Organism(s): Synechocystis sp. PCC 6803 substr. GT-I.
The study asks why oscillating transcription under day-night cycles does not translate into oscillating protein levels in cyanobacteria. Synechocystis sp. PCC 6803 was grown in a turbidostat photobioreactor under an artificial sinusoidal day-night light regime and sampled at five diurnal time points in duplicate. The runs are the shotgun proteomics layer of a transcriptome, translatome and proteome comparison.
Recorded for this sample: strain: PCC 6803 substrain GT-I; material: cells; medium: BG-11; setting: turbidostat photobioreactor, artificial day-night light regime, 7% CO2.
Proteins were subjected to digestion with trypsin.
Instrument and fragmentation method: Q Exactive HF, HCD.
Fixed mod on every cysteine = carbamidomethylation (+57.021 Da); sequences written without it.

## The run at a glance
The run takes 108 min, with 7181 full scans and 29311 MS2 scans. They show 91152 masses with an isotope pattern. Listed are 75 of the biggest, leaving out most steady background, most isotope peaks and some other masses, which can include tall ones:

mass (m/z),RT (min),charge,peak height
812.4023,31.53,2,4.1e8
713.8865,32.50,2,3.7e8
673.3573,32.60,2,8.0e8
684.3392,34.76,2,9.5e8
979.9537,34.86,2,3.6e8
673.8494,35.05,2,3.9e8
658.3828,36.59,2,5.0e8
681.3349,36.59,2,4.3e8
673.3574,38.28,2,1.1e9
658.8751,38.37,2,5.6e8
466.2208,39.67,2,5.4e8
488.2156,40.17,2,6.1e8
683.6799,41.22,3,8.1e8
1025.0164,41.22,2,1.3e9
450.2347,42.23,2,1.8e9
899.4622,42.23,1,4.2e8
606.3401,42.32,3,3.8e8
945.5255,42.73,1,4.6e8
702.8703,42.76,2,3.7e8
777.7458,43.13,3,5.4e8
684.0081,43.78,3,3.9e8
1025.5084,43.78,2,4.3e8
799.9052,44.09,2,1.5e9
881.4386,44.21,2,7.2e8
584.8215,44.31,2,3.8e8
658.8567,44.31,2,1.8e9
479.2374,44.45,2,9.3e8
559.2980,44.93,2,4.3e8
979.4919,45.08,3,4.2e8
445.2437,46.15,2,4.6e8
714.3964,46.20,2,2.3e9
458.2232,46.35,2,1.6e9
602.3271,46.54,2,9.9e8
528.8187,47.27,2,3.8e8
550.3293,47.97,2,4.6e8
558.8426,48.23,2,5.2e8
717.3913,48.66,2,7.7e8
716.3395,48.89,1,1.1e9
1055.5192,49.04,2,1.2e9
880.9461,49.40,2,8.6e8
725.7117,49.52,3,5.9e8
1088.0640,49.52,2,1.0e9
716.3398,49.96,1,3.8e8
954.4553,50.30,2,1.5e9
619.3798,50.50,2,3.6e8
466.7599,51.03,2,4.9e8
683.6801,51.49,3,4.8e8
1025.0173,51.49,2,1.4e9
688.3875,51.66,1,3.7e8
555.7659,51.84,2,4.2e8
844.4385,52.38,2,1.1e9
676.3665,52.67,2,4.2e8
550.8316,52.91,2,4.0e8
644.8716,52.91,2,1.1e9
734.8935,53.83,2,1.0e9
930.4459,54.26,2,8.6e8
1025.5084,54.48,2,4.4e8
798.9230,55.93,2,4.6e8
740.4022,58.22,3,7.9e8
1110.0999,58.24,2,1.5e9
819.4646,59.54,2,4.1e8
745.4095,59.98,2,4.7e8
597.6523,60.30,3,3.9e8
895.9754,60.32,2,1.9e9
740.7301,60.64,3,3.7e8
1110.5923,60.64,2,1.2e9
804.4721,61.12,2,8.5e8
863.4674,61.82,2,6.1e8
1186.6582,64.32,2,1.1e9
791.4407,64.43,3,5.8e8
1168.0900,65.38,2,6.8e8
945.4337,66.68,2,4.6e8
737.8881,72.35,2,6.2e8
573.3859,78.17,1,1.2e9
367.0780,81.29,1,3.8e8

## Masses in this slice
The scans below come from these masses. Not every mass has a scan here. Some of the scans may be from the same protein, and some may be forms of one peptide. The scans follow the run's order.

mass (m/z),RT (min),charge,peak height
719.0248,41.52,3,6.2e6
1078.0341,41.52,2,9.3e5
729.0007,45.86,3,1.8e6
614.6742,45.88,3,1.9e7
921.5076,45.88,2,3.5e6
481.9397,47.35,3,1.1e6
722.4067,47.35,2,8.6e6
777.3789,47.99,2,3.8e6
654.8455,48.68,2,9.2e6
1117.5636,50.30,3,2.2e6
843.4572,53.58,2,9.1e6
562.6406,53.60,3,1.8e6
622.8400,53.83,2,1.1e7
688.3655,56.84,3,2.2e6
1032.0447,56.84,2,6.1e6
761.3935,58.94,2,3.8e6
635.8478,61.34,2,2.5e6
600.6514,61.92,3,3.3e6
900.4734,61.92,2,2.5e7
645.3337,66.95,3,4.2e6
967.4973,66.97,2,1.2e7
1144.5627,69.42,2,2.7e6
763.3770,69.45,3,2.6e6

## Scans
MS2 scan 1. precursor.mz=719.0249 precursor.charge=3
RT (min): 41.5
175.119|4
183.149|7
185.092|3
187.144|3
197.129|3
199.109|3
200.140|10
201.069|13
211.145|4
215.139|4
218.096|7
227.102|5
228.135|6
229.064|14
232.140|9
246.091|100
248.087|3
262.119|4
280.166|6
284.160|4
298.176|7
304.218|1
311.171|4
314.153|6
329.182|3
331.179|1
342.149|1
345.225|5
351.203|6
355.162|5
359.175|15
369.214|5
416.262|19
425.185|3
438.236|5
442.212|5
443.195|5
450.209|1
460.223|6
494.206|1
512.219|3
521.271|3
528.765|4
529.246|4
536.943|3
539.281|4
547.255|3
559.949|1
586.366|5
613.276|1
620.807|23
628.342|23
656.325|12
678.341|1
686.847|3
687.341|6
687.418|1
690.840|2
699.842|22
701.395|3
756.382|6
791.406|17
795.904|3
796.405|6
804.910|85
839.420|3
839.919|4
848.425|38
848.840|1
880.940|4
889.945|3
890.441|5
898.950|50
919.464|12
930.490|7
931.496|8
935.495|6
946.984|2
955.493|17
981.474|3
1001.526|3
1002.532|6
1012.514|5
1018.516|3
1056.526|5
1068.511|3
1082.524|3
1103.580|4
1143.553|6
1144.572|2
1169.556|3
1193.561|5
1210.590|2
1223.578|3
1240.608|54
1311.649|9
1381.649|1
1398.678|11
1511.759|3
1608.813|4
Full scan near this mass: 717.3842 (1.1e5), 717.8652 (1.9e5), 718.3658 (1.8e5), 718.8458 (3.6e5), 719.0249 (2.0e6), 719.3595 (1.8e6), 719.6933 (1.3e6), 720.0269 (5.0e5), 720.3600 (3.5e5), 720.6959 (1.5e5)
Peptide call: MNITSPLSAPSHQYPDALGR, probability 99%
Protein: Tryptophan synthase beta chain (trpB, Q59992)
Identified fragments: y1 +R 175.119; y2 +G 232.140; y3 +L 345.225; y4 +A 416.262; y6 +PD 628.342; y7 +Y 791.406; y8 +Q 919.464; y9 +H 1056.526; y9++ 528.765; y10 +S 1143.553; y11 +P 1240.608; y11++ 620.807; y12 +A 1311.649; y12++ 656.325; y13 +S 1398.678; y13++ 699.842; y14 +L 1511.759; y14++ 756.382; y15 +P 1608.813; y15++ 804.910; y16++ +S 848.425; y17++ +T 898.950; y18++ +I 955.493; b2 +MN 246.091; b3 +I 359.175; b4 +T 460.223; b5 +S 547.255; b10 1012.514; y11-NH3 1223.578; y13-NH3 1381.649; y13-H2O++ 690.840; y15-H2O++ 795.904; y15-NH3++ 796.405; y16-H2O++ 839.420; y16-NH3++ 839.919; y17-H2O++ 889.945; y17-NH3++ 890.441; y18-NH3++ 946.984; b2-NH3 229.064; b3-NH3 342.149; b4-H2O 442.212; b4-NH3 443.195; b5-H2O 529.246; b11-NH3 1082.524; a2 218.096; a3 331.179; int. PL-CO 183.149; int. SP 185.092; int. IT-CO 187.144; int. IT-H2O 197.129; int. NI-CO 200.140; int. PL 211.145; int. IT 215.139; int. NI 228.135; int. SPL-H2O 280.166; int. SPL 298.176; int. NIT-H2O 311.171; int. NIT 329.182; int. PLSA 369.214; int. PSHQ 450.209; int. PSHQY 613.276

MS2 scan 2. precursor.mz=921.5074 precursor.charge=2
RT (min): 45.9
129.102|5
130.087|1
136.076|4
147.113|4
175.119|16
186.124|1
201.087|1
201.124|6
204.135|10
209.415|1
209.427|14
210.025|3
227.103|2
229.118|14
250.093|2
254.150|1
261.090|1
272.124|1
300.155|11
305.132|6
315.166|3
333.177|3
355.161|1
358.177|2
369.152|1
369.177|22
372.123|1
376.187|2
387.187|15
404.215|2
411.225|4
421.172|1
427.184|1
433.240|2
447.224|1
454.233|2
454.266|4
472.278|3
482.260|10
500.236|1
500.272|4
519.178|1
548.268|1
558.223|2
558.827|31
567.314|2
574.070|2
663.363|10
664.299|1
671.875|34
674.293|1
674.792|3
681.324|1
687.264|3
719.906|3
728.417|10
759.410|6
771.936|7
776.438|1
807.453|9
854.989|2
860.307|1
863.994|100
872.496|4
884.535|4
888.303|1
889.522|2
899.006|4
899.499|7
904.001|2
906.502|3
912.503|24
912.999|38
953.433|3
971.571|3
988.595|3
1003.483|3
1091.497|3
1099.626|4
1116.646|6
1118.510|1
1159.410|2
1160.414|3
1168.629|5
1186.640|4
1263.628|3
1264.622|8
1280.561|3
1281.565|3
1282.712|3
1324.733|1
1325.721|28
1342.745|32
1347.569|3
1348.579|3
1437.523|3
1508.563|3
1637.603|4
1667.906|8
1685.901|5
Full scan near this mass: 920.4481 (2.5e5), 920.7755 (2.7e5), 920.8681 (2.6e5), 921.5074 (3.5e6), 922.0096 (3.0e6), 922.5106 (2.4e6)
Peptide call: DLASLPEGAVIGTSSLRR, probability 99%
Protein: Porphobilinogen deaminase (hemC, P73660)
Identified fragments: y1 +R 175.119; y7 776.438; y8 +I 889.522; y9 +V 988.595; y11 +GA 1116.646; y11++ 558.827; y13 +PE 1342.745; y13++ 671.875; y14++ +L 728.417; y15++ +S 771.936; y16++ +A 807.453; y17++ +L 863.994; b2 +DL 229.118; b3 +A 300.155; b4 +S 387.187; b5 +L 500.272; b17 1667.906; y7-NH3 759.410; y8-NH3 872.496; y9-NH3 971.571; y11-NH3 1099.626; y13-H2O 1324.733; y13-NH3 1325.721; y13-NH3++ 663.363; y14-NH3++ 719.906; y17-H2O++ 854.989; b4-H2O 369.177; b5-H2O 482.260; a2 201.124; a5 472.278; precursor-H2O++ 912.503; precursor-NH3++ 912.999; int. PE 227.103; int. PEGA 355.161; int. PEGAV 454.233; int. PEGAVI 567.314

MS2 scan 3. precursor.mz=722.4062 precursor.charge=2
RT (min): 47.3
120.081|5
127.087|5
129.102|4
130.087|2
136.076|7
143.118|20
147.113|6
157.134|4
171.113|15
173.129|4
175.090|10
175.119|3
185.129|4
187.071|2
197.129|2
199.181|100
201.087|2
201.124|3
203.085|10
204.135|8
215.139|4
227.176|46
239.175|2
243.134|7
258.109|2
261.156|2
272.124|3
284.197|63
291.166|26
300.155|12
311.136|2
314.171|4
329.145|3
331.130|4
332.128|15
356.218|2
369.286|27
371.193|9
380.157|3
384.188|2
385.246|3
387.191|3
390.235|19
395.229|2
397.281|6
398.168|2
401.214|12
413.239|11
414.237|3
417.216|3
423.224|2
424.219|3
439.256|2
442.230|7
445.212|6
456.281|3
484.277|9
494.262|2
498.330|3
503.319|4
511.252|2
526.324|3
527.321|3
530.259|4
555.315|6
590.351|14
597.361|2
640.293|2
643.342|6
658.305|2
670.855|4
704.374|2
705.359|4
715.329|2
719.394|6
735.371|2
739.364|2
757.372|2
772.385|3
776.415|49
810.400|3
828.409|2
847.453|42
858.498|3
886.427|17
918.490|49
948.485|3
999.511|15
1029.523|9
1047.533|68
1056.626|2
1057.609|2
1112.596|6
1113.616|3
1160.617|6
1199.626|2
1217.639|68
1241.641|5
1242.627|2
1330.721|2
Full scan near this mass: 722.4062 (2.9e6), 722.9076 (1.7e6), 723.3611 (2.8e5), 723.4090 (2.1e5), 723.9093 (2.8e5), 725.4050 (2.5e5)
Peptide call: LIGIEAAGESIVSGK, probability 99%
Protein: Tryptophan synthase beta chain (trpB, Q59992)
Identified fragments: y1 +K 147.113; y2 +G 204.135; y3 +S 291.166; y4 +V 390.235; y5 +I 503.319; y6 +S 590.351; y7 +E 719.394; y8 +G 776.415; y9 +A 847.453; y10 +A 918.490; y11 +E 1047.533; y12 +I 1160.617; y13 +G 1217.639; y14 +I 1330.721; b2 +LI 227.176; b3 +G 284.197; b4 +I 397.281; b5 +E 526.324; b6 +A 597.361; y1-H2O 129.102; y1-NH3 130.087; y11-H2O 1029.523; y13-H2O 1199.626; a2 199.181; a4 369.286; a5 498.330; int. IG-CO 143.118; int. IG 171.113; int. SI-CO 173.129; int. GE 187.071; int. EA 201.087; int. SI 201.124; int. IE-CO 215.139; int. IE 243.134; int. AGE 258.109; int. EAA 272.124; int. GIE 300.155; int. IEA 314.171; int. EAAG 329.145; int. GIEA 371.193; int. IGIE 413.239

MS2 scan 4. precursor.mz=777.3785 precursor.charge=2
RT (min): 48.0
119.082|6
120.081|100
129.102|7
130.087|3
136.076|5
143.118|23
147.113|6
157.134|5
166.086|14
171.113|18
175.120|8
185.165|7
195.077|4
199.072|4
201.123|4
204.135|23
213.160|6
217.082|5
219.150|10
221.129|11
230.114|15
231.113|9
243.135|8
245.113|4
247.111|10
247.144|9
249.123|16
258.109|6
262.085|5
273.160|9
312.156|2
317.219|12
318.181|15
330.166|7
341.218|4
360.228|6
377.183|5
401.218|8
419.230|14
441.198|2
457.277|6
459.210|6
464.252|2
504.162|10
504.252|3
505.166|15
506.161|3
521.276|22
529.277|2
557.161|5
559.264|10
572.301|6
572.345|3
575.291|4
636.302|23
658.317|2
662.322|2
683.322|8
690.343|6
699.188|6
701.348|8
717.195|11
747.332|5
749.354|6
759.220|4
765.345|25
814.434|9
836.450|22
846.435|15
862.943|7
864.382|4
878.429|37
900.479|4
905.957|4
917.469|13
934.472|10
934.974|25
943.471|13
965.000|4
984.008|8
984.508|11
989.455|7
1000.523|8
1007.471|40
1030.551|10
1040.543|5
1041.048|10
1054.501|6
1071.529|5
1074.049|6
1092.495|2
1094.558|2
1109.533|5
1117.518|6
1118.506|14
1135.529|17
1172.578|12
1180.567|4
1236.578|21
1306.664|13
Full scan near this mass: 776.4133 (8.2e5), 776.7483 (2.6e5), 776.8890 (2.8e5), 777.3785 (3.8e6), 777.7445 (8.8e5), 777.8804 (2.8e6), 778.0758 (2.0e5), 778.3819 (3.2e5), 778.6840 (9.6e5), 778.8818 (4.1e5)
Peptide call: GLFTQELEDGM(+15.99)LGK, probability 99%
Protein: Porphobilinogen deaminase (hemC, P73660)
Identified fragments: y1 +K 147.113; y2 +G 204.135; y3 +L 317.219; y4 +M(+15.99) 464.252; y5 +G 521.276; y6 +D 636.302; y7 +E 765.345; y8 +L 878.429; y9 +E 1007.471; y10 +Q 1135.529; y11 +T 1236.578; b2 +GL 171.113; b3 +F 318.181; b4 +T 419.230; y1-H2O 129.102; y1-NH3 130.087; y5-CH4SO 457.277; y5-NH3 504.252; y6-CH4SO 572.301; y7-CH4SO 701.348; y7-H2O 747.332; y8-CH4SO 814.434; y9-CH4SO 943.471; y9-H2O 989.455; y10-CH4SO 1071.529; y10-H2O 1117.518; y10-NH3 1118.506; y10-H2O++ 559.264; y11-CH4SO 1172.578; y12-H2O++ 683.322; b4-H2O 401.218; b5-H2O 529.277; b6-H2O 658.317; a2 143.118; int. FT-CO 221.129; int. TQ 230.114; int. FT-H2O 231.113; int. EL 243.135; int. FT 249.123; int. QE 258.109; int. FTQ 377.183; F immonium 120.081
Further peaks fit a co-eluting peptide: FYNALM(+15.99)DAQGIDLDSSASGQGR [z=3] - y1 175.120; y6 575.291; y7 662.322; y8 749.354; y9 864.382; y11 1092.495

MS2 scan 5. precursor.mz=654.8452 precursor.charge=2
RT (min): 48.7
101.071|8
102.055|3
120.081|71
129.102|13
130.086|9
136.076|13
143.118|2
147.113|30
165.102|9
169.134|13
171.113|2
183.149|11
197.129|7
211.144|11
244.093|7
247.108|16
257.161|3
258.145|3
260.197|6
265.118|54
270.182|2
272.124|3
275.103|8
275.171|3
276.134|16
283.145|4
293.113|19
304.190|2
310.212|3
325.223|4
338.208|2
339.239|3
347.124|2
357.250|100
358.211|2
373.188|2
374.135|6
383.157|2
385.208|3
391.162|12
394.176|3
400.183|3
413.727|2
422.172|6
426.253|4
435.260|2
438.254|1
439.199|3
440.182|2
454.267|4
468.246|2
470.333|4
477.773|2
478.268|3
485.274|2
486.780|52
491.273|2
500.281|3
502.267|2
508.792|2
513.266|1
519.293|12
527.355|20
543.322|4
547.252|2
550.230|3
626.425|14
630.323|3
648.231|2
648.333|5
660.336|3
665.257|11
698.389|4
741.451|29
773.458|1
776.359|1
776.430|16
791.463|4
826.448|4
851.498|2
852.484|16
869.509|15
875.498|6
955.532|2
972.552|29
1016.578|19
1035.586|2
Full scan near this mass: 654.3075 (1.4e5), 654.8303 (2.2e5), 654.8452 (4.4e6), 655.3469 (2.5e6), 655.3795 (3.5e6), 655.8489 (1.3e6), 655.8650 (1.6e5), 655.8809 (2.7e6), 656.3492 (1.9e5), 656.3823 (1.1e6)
Peptide call: EYFQDVGIPIK, probability 99%
Protein: Sll1784 protein (sll1784, P73601)
Identified fragments: y1 +K 147.113; y2 +I 260.197; y3 +P 357.250; y4 +I 470.333; y5 +G 527.355; y6 +V 626.425; y7 +D 741.451; y8 +Q 869.509; y8++ 435.260; y9 +F 1016.578; y9++ 508.792; b2 +EY 293.113; b3 +F 440.182; y1-H2O 129.102; y1-NH3 130.086; y3-H2O 339.239; y8-H2O 851.498; y8-NH3 852.484; y8-H2O++ 426.253; y9-NH3++ 500.281; b2-H2O 275.103; b3-H2O 422.172; b4-H2O 550.230; b5-H2O 665.257; a1 102.055; a2 265.118; int. GI-CO 143.118; int. GI 171.113; int. IP-CO 183.149; int. IP 211.144; int. QD 244.093; int. VGI 270.182; int. DVG 272.124; int. FQ 276.134; int. DVGI 385.208; int. FQD 391.162; int. QDVG 400.183; int. YFQ 439.199; Q immonium 101.071; F immonium 120.081; Y immonium 136.076

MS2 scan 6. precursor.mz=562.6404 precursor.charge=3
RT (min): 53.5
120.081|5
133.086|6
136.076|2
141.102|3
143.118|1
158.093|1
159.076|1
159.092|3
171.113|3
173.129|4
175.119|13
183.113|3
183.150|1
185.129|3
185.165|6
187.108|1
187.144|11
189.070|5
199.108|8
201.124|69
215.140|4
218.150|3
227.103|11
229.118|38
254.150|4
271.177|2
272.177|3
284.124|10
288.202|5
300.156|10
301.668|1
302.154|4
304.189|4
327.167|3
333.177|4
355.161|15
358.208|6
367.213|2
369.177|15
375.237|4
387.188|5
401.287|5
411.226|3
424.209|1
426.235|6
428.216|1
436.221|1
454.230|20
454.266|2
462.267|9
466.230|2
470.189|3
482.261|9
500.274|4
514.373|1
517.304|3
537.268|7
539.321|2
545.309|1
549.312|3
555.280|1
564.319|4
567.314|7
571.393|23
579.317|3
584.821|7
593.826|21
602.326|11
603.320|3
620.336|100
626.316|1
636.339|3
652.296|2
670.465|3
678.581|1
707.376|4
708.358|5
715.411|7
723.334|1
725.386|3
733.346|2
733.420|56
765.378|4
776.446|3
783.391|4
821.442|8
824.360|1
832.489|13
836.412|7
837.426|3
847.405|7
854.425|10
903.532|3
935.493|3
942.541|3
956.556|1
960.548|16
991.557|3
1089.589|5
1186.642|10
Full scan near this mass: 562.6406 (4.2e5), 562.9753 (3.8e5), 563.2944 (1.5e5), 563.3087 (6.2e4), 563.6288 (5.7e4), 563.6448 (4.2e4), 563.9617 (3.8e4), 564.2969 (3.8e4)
Compared with scan 2, this peptide measures about 156.10 Da lighter. Shared peaks include scan 2's b2, b3, b4, b5 and y1. Shifted by that mass: scan 2's y7 to 620.336 (y6 here), y8 to 733.420 (y7 here), y9 to 832.489 (y8 here), y11 to 960.548 (y10 here), y13 to 1186.642 (y12 here).
Peptide call: DLASLPEGAVIGTSSLR, probability 99%
Protein: Porphobilinogen deaminase (hemC, P73660)
Identified fragments: y1 +R 175.119; y2 +L 288.202; y3 +S 375.237; y4 +S 462.267; y6 +GT 620.336; y7 +I 733.420; y7++ 367.213; y8 +V 832.489; y9 +A 903.532; y10 +G 960.548; y11 +E 1089.589; y12 +P 1186.642; y12++ 593.826; b2 +DL 229.118; b3 +A 300.156; b4 +S 387.188; b5 +L 500.274; b8 +PEG 783.391; b9 +A 854.425; y1-NH3 158.093; y2-NH3 271.177; y3-NH3 358.208; y6-H2O 602.326; y6-H2O++ 301.668; y7-H2O 715.411; y10-H2O 942.541; y12-H2O++ 584.821; b4-H2O 369.177; b5-H2O 482.261; b6-H2O 579.317; b7-H2O 708.358; b8-H2O 765.378; b9-H2O 836.412; a2 201.124; int. AV-CO 143.118; int. AS 159.076; int. AV 171.113; int. LA 185.129; int. PE-CO 199.108; int. PE 227.103; int. PEG 284.124; int. PEGA 355.161; int. PEGAV 454.230; int. PEGAVI 567.314

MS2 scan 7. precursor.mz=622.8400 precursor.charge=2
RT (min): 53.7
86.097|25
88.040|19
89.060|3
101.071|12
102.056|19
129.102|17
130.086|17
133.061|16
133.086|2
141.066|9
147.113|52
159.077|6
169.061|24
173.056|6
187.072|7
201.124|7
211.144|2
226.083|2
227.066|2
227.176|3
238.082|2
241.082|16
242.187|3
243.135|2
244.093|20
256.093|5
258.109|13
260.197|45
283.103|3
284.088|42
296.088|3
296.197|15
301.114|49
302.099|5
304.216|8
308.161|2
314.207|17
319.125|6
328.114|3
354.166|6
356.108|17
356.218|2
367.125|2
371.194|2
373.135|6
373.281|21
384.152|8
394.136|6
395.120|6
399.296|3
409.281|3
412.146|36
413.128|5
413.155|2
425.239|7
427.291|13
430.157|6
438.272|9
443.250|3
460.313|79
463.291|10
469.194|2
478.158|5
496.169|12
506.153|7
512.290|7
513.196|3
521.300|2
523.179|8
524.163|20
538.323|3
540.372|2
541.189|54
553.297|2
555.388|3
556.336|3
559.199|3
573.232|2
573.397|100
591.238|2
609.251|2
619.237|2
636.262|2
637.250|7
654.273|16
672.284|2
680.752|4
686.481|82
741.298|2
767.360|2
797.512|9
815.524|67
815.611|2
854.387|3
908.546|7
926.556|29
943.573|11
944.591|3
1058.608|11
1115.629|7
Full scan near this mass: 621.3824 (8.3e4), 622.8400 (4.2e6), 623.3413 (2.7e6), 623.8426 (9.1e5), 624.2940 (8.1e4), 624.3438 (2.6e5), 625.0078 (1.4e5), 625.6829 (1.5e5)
Peptide call: EGDQEILSLLK, probability 99%
Protein: Porphobilinogen deaminase (hemC, P73660)
Identified fragments: y1 +K 147.113; y2 +L 260.197; y3 +L 373.281; y4 +S 460.313; y5 +L 573.397; y6 +I 686.481; y7 +E 815.524; y9 +DQ 1058.608; y10 +G 1115.629; b2 +EG 187.072; b3 +D 302.099; b4 +Q 430.157; b5 +E 559.199; b6 +I 672.284; y1-H2O 129.102; y1-NH3 130.086; y2-H2O 242.187; y5-H2O 555.388; y7-H2O 797.512; y8-NH3 926.556; y8-H2O++ 463.291; y9-NH3++ 521.300; b2-H2O 169.061; b3-H2O 284.088; b4-H2O 412.146; b4-NH3 413.128; b5-H2O 541.189; b6-H2O 654.273; b7-H2O 767.360; b8-H2O 854.387; a1 102.056; a2 159.077; int. GD 173.056; int. LS 201.124; int. IL 227.176; int. EI 243.135; int. DQ 244.093; int. QE 258.109; int. ILS-H2O 296.197; int. GDQ 301.114; int. ILS 314.207; int. EIL 356.218; int. QEI 371.194; int. DQE 373.135; int. ILSL 427.291; int. EILS 443.250; L/I immonium 86.097; D immonium 88.040; Q immonium 101.071

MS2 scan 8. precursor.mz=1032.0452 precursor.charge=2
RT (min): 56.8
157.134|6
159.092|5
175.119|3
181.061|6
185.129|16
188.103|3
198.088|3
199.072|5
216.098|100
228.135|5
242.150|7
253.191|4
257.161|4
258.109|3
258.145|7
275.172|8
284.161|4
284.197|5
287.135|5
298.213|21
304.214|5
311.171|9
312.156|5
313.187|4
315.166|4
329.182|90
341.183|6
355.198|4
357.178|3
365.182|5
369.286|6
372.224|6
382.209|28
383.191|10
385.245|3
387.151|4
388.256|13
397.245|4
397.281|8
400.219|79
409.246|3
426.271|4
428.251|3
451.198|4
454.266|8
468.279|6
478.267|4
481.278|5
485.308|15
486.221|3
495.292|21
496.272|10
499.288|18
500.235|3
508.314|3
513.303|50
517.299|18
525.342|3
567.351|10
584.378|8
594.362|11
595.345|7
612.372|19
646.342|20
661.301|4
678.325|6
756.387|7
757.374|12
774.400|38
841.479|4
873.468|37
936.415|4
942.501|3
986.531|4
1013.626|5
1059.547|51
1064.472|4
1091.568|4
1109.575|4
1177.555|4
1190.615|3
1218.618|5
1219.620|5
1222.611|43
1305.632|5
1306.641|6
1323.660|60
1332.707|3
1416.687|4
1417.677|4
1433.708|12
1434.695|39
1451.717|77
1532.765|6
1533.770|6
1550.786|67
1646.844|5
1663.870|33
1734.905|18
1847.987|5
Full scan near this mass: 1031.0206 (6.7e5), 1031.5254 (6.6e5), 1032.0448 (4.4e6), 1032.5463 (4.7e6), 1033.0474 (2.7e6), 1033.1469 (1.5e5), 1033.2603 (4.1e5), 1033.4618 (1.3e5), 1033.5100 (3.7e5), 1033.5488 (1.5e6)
Peptide call: SQLALVQTYWVQEELQK, probability 99%
Protein: Porphobilinogen deaminase (hemC, P73660)
Identified fragments: y2 +QK 275.172; y3 +L 388.256; y4 +E 517.299; y5 +E 646.342; y6 +Q 774.400; y7 +V 873.468; y8 +W 1059.547; y9 +Y 1222.611; y10 +T 1323.660; y11 +Q 1451.717; y12 +V 1550.786; y13 +L 1663.870; y14 +A 1734.905; y15 +L 1847.987; b2 +SQ 216.098; b3 +L 329.182; b4 +A 400.219; b5 +L 513.303; b6 +V 612.372; b8 +QT 841.479; b10 +YW 1190.615; y2-H2O 257.161; y2-NH3 258.145; y4-H2O 499.288; y6-H2O 756.387; y6-NH3 757.374; y10-NH3 1306.641; y11-H2O 1433.708; y11-NH3 1434.695; y12-H2O 1532.765; y12-NH3 1533.770; y13-NH3 1646.844; b2-H2O 198.088; b2-NH3 199.072; b3-H2O 311.171; b3-NH3 312.156; b4-H2O 382.209; b4-NH3 383.191; b5-H2O 495.292; b5-NH3 496.272; b6-H2O 594.362; b6-NH3 595.345; b9-H2O 986.531; a2 188.103; a4 372.224; a5 485.308; a6 584.378; int. LA-CO 157.134; int. LA 185.129; int. VQ 228.135; int. QL 242.150; int. QE 258.109; int. ALV 284.197; int. LAL 298.213; int. QLA 313.187; int. VQE 357.178; int. QEE 387.151; int. LALV 397.281; int. QLAL 426.271; int. TYW 451.198; int. VQEE 486.221; int. QEEL 500.235; W immonium 159.092

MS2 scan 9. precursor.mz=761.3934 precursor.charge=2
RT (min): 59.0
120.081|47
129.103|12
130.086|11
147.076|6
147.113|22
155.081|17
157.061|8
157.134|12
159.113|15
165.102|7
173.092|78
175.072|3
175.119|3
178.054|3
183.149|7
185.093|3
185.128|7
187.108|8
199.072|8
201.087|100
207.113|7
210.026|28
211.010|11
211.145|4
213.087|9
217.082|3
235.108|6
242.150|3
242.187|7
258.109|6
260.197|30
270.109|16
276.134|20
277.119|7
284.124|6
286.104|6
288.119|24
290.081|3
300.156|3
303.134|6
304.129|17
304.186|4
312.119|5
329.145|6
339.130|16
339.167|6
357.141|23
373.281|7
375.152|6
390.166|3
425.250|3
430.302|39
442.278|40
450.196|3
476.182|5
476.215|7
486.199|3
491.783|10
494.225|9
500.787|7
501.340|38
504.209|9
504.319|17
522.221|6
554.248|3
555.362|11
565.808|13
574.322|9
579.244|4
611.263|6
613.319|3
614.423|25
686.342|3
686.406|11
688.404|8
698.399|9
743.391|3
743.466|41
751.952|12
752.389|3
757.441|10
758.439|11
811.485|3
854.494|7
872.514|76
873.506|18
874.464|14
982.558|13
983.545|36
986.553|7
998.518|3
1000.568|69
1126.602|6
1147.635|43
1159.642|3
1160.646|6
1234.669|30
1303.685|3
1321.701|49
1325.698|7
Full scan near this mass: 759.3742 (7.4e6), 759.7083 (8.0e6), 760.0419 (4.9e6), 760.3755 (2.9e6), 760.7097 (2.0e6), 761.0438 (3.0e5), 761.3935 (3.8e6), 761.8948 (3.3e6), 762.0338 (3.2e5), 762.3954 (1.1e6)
Peptide call: AESSFQEELAGLLK, probability 99%
Protein: Tryptophan synthase beta chain (trpB, Q59992)
Identified fragments: y1 +K 147.113; y2 +L 260.197; y3 +L 373.281; y4 +G 430.302; y5 +A 501.340; y6 +L 614.423; y7 +E 743.466; y8 +E 872.514; y9 +Q 1000.568; y9++ 500.787; y10 +F 1147.635; y10++ 574.322; y11 +S 1234.669; y12 +S 1321.701; b2 +AE 201.087; b3 +S 288.119; b4 +S 375.152; b5 +F 522.221; y1-H2O 129.103; y1-NH3 130.086; y2-H2O 242.187; y8-H2O 854.494; y9-H2O 982.558; y9-NH3 983.545; y9-H2O++ 491.783; y10-NH3++ 565.808; y12-H2O 1303.685; b3-H2O 270.109; b4-H2O 357.141; b5-H2O 504.209; a2 173.092; a5 494.225; precursor-H2O++ 752.389; int. SS-CO 147.076; int. SS-H2O 157.061; int. LA-CO 157.134; int. SS 175.072; int. LA 185.128; int. ES-H2O 199.072; int. SF-CO 207.113; int. ES 217.082; int. SF 235.108; int. LAG 242.150; int. QE 258.109; int. FQ 276.134; int. SSFQ 450.196; F immonium 120.081

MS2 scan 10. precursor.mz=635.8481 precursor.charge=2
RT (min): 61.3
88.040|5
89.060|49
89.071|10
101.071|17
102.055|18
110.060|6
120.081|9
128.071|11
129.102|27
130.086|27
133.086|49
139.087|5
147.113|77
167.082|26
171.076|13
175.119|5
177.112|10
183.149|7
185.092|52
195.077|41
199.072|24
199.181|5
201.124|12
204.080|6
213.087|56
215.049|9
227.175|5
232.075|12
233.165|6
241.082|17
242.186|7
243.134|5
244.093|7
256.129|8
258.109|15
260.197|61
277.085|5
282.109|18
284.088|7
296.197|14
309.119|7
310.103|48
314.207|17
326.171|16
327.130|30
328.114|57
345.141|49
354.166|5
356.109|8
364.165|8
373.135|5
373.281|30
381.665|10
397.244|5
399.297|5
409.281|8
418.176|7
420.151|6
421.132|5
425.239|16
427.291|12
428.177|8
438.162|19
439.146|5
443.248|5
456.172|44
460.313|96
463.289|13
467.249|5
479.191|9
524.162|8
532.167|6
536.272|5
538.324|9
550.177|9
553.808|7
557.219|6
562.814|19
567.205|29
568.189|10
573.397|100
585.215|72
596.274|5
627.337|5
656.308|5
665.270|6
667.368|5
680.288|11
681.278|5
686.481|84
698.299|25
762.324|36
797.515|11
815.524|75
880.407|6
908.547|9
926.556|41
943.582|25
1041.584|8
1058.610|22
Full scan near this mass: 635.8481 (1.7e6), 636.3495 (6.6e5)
Relative to scan 7, this peptide measures about 26.02 Da heavier. Shared peaks include that scan's y1, y2, y3, y4, y5, y6, y7 and y9. Moved by the same mass: scan 7's b2 to 213.087, b3 to 328.114, b4 to 456.172, b5 to 585.215, b6 to 698.299.
Peptide call: (+26.02)-EGDQEILSLLK, probability 80%; else other, probability 20%
Protein: Porphobilinogen deaminase (hemC, P73660), if the peptide is right
Identified fragments: y1 +K 147.113; y2 +L 260.197; y3 +L 373.281; y4 +S 460.313; y5 +L 573.397; y6 +I 686.481; y7 +E 815.524; y8 +Q 943.582; y9 +D 1058.610; b2 +(+26.02)-EG 213.087; b3 +D 328.114; b4 +Q 456.172; b5 +E 585.215; b6 +I 698.299; y1-H2O 129.102; y1-NH3 130.086; y2-H2O 242.186; y7-H2O 797.515; y8-NH3 926.556; y8-H2O++ 463.289; y9-NH3 1041.584; b2-H2O 195.077; b3-H2O 310.103; b4-H2O 438.162; b4-NH3 439.146; b5-H2O 567.205; b5-NH3 568.189; b6-H2O 680.288; b6-NH3 681.278; b8-H2O 880.407; a1 128.071; a2 185.092; a4 428.177; a5 557.219; precursor-NH3++ 627.337; int. IL-CO 199.181; int. LS 201.124; int. IL 227.175; int. EI 243.134; int. DQ 244.093; int. QE 258.109; int. ILS-H2O 296.197; int. ILS 314.207; int. DQE 373.135; int. ILSL 427.291; int. EILS 443.248; D immonium 88.040; Q immonium 101.071; E immonium 102.055

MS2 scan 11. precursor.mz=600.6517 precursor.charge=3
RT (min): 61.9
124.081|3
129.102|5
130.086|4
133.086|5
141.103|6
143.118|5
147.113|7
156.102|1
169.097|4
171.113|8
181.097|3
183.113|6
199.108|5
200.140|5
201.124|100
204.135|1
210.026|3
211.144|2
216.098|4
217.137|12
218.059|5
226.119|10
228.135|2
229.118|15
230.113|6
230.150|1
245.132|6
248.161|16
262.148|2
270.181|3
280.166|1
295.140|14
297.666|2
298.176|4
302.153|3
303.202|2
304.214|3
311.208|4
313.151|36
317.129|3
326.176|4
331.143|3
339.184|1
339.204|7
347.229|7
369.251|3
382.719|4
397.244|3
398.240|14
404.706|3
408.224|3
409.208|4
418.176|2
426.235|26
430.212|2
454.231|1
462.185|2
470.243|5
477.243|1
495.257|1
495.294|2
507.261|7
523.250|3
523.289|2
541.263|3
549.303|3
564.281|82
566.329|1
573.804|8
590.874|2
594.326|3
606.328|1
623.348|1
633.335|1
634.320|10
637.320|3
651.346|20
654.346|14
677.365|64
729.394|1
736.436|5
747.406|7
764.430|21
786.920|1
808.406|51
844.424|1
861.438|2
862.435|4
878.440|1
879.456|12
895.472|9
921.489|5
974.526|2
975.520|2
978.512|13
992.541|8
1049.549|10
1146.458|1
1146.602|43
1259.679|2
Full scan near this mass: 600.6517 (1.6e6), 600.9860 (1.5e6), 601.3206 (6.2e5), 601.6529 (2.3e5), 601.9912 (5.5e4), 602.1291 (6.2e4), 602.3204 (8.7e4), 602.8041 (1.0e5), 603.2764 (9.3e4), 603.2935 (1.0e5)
Peptide call: DLPTNLPAGLMLGCVTK, probability 99%
Protein: Porphobilinogen deaminase (hemC, P73660)
Identified fragments: y1 +K 147.113; y2 +T 248.161; y3 +V 347.229; y4 +C 507.261; y5 +G 564.281; y6 +L 677.365; y6++ 339.184; y7 +M 808.406; y7++ 404.706; y8 +L 921.489; y9 +G 978.512; y10 +A 1049.549; y11 +P 1146.602; y11++ 573.804; y12 +L 1259.679; b2 +DL 229.118; b5 +PTN 541.263; b6 +L 654.346; b9 +PAG 879.456; b10 +L 992.541; y1-H2O 129.102; y1-NH3 130.086; y2-H2O 230.150; b4-H2O 409.208; b5-H2O 523.250; b6-NH3 637.320; b9-NH3 862.435; b10-H2O 974.526; b10-NH3 975.520; a2 201.124; a3 298.176; int. PA-CO 141.103; int. GL-CO 143.118; int. PA 169.097; int. GL 171.113; int. PT-H2O 181.097; int. PT 199.108; int. NL-CO 200.140; int. LP 211.144; int. TN 216.098; int. LM-CO 217.137; int. GC 218.059; int. PAG 226.119; int. NL 228.135; int. LM 245.132; int. PTN-H2O 295.140; int. GLM 302.153; int. PTN 313.151; int. GCV 317.129; int. LGC 331.143; int. LPAG 339.204; int. GCVT 418.176; int. LPTN 426.235; int. LGCV 430.212; int. MLGC 462.185; int. PAGLM 470.243; int. PTNLP 523.289; int. PTNLPA 594.326

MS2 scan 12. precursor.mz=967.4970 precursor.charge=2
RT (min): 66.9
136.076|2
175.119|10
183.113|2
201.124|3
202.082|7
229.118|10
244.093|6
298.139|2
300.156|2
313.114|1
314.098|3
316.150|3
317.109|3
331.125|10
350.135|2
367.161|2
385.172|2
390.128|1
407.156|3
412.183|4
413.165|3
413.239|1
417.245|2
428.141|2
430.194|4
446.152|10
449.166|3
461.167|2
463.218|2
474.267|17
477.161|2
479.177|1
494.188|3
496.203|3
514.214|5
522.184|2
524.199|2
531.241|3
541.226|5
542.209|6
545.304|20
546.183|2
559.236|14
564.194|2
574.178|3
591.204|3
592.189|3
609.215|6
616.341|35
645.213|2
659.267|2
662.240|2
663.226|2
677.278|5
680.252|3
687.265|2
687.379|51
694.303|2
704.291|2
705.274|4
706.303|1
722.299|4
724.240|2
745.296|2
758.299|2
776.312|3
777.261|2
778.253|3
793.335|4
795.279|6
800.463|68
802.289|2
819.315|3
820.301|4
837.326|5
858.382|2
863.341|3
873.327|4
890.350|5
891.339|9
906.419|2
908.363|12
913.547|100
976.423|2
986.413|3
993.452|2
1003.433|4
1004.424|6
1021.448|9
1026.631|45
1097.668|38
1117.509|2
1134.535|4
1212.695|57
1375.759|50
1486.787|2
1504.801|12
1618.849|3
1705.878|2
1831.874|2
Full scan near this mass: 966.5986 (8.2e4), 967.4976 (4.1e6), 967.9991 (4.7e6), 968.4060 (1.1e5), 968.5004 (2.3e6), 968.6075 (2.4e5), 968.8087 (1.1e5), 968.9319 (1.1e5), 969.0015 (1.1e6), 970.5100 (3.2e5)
Peptide call: LDSNEYDAIILAAAGLER, probability 99%
Protein: Porphobilinogen deaminase (hemC, P73660)
Identified fragments: y1 +R 175.119; y3 +LE 417.245; y4 +G 474.267; y5 +A 545.304; y6 +A 616.341; y7 +A 687.379; y8 +L 800.463; y9 +I 913.547; y10 +I 1026.631; y11 +A 1097.668; y12 +D 1212.695; y13 +Y 1375.759; y14 +E 1504.801; y15 +N 1618.849; y16 +S 1705.878; b2 +LD 229.118; b3 +S 316.150; b4 +N 430.194; b5 +E 559.236; b6 +Y 722.299; b7 +D 837.326; b8 +A 908.363; b9 +I 1021.448; b10 +I 1134.535; y14-H2O 1486.787; b3-H2O 298.139; b4-H2O 412.183; b4-NH3 413.165; b5-H2O 541.226; b5-NH3 542.209; b6-H2O 704.291; b6-NH3 705.274; b7-H2O 819.315; b7-NH3 820.301; b8-H2O 890.350; b8-NH3 891.339; b9-H2O 1003.433; b9-NH3 1004.424; b10-NH3 1117.509; a2 201.124; a5 531.241; a6 694.303; a9 993.452; int. SN 202.082; int. NE 244.093; int. DAI 300.156; int. SNE-H2O 313.114; int. DSN 317.109; int. SNE 331.125; int. YDA 350.135; int. NEY 407.156; int. DAII 413.239; int. DSNE 446.152; int. YDAI 463.218; int. EYDA 479.177; int. SNEY 494.188; int. NEYD 522.184; Y immonium 136.076

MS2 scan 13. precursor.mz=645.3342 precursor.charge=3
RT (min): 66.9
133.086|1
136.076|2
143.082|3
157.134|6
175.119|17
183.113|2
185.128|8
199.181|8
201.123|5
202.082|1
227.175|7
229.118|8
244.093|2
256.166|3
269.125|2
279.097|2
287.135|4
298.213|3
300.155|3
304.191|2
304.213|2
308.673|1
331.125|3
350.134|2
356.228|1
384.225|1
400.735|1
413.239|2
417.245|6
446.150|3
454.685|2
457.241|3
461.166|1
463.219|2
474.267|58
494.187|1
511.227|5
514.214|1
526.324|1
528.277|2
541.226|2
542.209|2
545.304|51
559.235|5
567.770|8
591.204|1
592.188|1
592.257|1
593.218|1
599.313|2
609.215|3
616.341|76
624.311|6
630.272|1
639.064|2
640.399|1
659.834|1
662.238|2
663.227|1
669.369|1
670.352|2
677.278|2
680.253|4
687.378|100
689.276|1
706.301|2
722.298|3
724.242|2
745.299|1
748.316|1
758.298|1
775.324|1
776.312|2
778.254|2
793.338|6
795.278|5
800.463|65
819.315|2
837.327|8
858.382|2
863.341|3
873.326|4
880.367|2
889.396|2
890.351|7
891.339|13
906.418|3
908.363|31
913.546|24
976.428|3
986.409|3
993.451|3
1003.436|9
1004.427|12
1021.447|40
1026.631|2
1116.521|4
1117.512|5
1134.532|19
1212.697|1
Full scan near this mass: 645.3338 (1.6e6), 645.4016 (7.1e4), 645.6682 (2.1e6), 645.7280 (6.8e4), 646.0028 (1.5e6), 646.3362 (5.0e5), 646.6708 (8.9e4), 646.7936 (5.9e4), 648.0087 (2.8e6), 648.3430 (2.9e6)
The same neutral mass as scan 12, at another charge and at about the same time. Shared peaks include scan 12's y4, y5, y6, y7, y8, y9, y10 and y12.
Peptide call: LDSNEYDAIILAAAGLER, probability 99%
Protein: Porphobilinogen deaminase (hemC, P73660)
Identified fragments: y1 +R 175.119; y3 +LE 417.245; y4 +G 474.267; y5 +A 545.304; y6 +A 616.341; y6++ 308.673; y7 +A 687.378; y8 +L 800.463; y8++ 400.735; y9 +I 913.546; y10 +I 1026.631; y12 +DA 1212.697; b2 +LD 229.118; b5 +SNE 559.235; b6 +Y 722.298; b7 +D 837.327; b8 +A 908.363; b9 +I 1021.447; b10 +I 1134.532; y2-NH3 287.135; y4-NH3 457.241; y5-NH3 528.277; y6-NH3 599.313; y7-H2O 669.369; y7-NH3 670.352; b5-H2O 541.226; b5-NH3 542.209; b7-H2O 819.315; b8-H2O 890.351; b8-NH3 891.339; b9-H2O 1003.436; b9-NH3 1004.427; b10-H2O 1116.521; b10-NH3 1117.512; a2 201.123; a8 880.367; a9 993.451; int. AA 143.082; int. AI-CO 157.134; int. AI 185.128; int. II-CO 199.181; int. SN 202.082; int. II 227.175; int. NE 244.093; int. LAA 256.166; int. YD 279.097; int. AII 298.213; int. DAI 300.155; int. SNE 331.125; int. YDA 350.134; int. DAII 413.239; int. DSNE 446.150; int. YDAI 463.219; int. SNEY 494.187; Y immonium 136.076

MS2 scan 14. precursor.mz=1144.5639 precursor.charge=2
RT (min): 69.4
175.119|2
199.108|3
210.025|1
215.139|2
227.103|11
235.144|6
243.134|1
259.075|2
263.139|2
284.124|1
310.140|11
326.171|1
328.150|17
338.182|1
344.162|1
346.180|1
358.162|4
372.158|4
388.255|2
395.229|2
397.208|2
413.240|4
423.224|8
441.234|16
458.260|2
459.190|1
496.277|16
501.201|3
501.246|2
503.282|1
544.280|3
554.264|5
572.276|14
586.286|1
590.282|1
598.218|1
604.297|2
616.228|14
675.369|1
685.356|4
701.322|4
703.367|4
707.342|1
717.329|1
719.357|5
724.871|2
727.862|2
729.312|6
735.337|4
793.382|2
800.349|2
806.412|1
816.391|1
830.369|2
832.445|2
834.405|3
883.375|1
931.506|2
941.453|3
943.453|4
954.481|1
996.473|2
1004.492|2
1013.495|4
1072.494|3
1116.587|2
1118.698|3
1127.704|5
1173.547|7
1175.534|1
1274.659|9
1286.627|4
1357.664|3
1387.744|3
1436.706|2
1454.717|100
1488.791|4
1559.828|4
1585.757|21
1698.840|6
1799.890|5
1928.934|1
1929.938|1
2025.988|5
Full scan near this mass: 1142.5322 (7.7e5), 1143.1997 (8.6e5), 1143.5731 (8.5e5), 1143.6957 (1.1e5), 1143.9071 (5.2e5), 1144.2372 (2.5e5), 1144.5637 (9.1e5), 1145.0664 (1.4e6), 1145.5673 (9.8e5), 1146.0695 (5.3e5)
Peptide call: YVPETLMPALTELEEAYYR, probability 99%
Protein: Tryptophan synthase beta chain (trpB, Q59992)
Identified fragments: y1 +R 175.119; y2 +Y 338.182; y3 +Y 501.246; y5 +EA 701.322; y6 +E 830.369; y7 +L 943.453; y8 +E 1072.494; y9 +T 1173.547; y10 +L 1286.627; y11 +A 1357.664; y12 +P 1454.717; y12++ 727.862; y13 +M 1585.757; y13++ 793.382; y14 +L 1698.840; y15 +T 1799.890; y16 +E 1928.934; y17 +P 2025.988; y17++ 1013.495; b2 +YV 263.139; b5 +PET 590.282; b6 +L 703.367; b7 +M 834.405; y12-H2O 1436.706; y17-H2O++ 1004.492; b6-H2O 685.356; b7-H2O 816.391; a2 235.144; a6 675.369; a7 806.412; int. PE-CO 199.108; int. TL 215.139; int. PE 227.103; int. EL 243.134; int. PET-H2O 310.140; int. VPE 326.171; int. PET 328.150; int. TLM 346.180; int. PETL 441.234; int. PETLM 572.276; y16 13C 1929.938

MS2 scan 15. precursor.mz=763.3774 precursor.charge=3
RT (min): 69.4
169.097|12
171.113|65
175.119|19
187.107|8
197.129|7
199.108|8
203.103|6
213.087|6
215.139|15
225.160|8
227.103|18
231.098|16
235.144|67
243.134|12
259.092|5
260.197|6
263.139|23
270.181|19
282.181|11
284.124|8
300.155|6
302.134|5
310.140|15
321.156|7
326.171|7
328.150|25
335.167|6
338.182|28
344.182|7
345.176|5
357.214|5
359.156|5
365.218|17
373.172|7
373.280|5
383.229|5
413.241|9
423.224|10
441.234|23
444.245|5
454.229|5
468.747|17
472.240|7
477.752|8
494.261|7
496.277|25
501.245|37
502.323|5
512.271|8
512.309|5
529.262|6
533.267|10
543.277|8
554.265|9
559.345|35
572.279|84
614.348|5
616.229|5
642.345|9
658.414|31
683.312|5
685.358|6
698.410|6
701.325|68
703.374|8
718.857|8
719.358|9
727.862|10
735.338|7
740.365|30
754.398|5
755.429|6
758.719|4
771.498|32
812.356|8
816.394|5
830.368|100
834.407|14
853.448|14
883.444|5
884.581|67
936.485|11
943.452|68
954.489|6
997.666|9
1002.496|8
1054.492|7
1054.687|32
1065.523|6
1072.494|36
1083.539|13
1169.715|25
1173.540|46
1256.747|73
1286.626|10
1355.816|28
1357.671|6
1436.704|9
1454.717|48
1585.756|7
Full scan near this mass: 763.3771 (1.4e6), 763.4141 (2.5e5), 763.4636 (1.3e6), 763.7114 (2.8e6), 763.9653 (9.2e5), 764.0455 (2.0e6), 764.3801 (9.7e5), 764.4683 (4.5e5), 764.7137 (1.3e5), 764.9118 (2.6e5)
The same neutral mass as scan 14, in a different charge state and at about the same time. The peaks in common include that scan's y7, y8, y9, y10, y11, y12, y12++ and y13.
Peptide call: YVPETLMPALTELEEAYYR, probability 99%
Protein: Tryptophan synthase beta chain (trpB, Q59992)
Identified fragments: y1 +R 175.119; y2 +Y 338.182; y3 +Y 501.245; y4 +A 572.279; y5 +E 701.325; y6 +E 830.368; y7 +L 943.452; y8 +E 1072.494; y9 +T 1173.540; y10 +L 1286.626; y11 +A 1357.671; y12 +P 1454.717; y12++ 727.862; y13 +M 1585.756; b2 +YV 263.139; b7 834.407; b9 +PA 1002.496; y2-NH3 321.156; y5-H2O 683.312; y6-H2O 812.356; y8-H2O 1054.492; y12-H2O 1436.704; y12-H2O++ 718.857; b6-H2O 685.358; b7-H2O 816.394; a2 235.144; int. PA 169.097; int. VP 197.129; int. PE-CO 199.108; int. ET-CO 203.103; int. ET-H2O 213.087; int. TL 215.139; int. PE 227.103; int. ET 231.098; int. EL 243.134; int. EE 259.092; int. PAL 282.181; int. PET-H2O 310.140; int. VPE 326.171; int. PET 328.150; int. ETL 344.182; int. PALT 383.229; int. PETL 441.234; int. PALTE 512.271; y12-H2O++ 13C 719.358
Further peaks fit a co-eluting peptide: AVVSDGILLVGELLK [z=2] - b2 171.113; y2 260.197; b3 270.181; b4 357.214; y3 373.280; b5 472.240; y4 502.323; b6 529.262; y5 559.345; b7 642.345; y6 658.414; b8 755.429; y7 771.498; y8 884.581; y9 997.666; y10 1054.687; y11 1169.715; y12 1256.747; y13 1355.816

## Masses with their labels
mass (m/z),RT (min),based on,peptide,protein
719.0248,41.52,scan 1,MNITSPLSAPSHQYPDALGR,trpB
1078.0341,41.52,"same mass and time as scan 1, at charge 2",MNITSPLSAPSHQYPDALGR,trpB
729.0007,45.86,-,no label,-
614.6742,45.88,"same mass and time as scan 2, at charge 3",DLASLPEGAVIGTSSLRR,hemC
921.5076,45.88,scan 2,DLASLPEGAVIGTSSLRR,hemC
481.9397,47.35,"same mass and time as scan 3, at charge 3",LIGIEAAGESIVSGK,trpB
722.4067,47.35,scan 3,LIGIEAAGESIVSGK,trpB
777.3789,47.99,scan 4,GLFTQELEDGM(+15.99)LGK,hemC
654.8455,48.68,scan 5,EYFQDVGIPIK,Sll1784 protein (P73601)
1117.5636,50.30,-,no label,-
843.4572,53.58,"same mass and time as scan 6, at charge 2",DLASLPEGAVIGTSSLR,hemC
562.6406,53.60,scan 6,DLASLPEGAVIGTSSLR,hemC
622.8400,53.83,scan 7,EGDQEILSLLK,hemC
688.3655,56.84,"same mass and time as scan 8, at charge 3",SQLALVQTYWVQEELQK,hemC
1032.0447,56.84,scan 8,SQLALVQTYWVQEELQK,hemC
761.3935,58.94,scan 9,AESSFQEELAGLLK,trpB
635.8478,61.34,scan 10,(+26.02)-EGDQEILSLLK (uncertain),"hemC, if the peptide is right"
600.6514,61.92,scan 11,DLPTNLPAGLMLGCVTK,hemC
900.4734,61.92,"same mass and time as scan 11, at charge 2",DLPTNLPAGLMLGCVTK,hemC
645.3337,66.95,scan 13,LDSNEYDAIILAAAGLER,hemC
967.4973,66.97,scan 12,LDSNEYDAIILAAAGLER,hemC
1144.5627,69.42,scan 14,YVPETLMPALTELEEAYYR,trpB
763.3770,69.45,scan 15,YVPETLMPALTELEEAYYR,trpB

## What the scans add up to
- Scans 1, 3, 9, 14 and 15: 4 peptides of Tryptophan synthase beta chain (trpB, Q59992). These scans cover residues 1-20, 28-46, 49-62 and 270-284 of its 412 residues.
- Scans 2, 4, 6, 7, 8, 11, 12 and 13: 7 peptides of Porphobilinogen deaminase (hemC, P73660). These scans cover residues 17-33, 64-77, 88-104, 122-139, 166-183 and 214-224 of its 320 residues. Scan 10 may belong here too.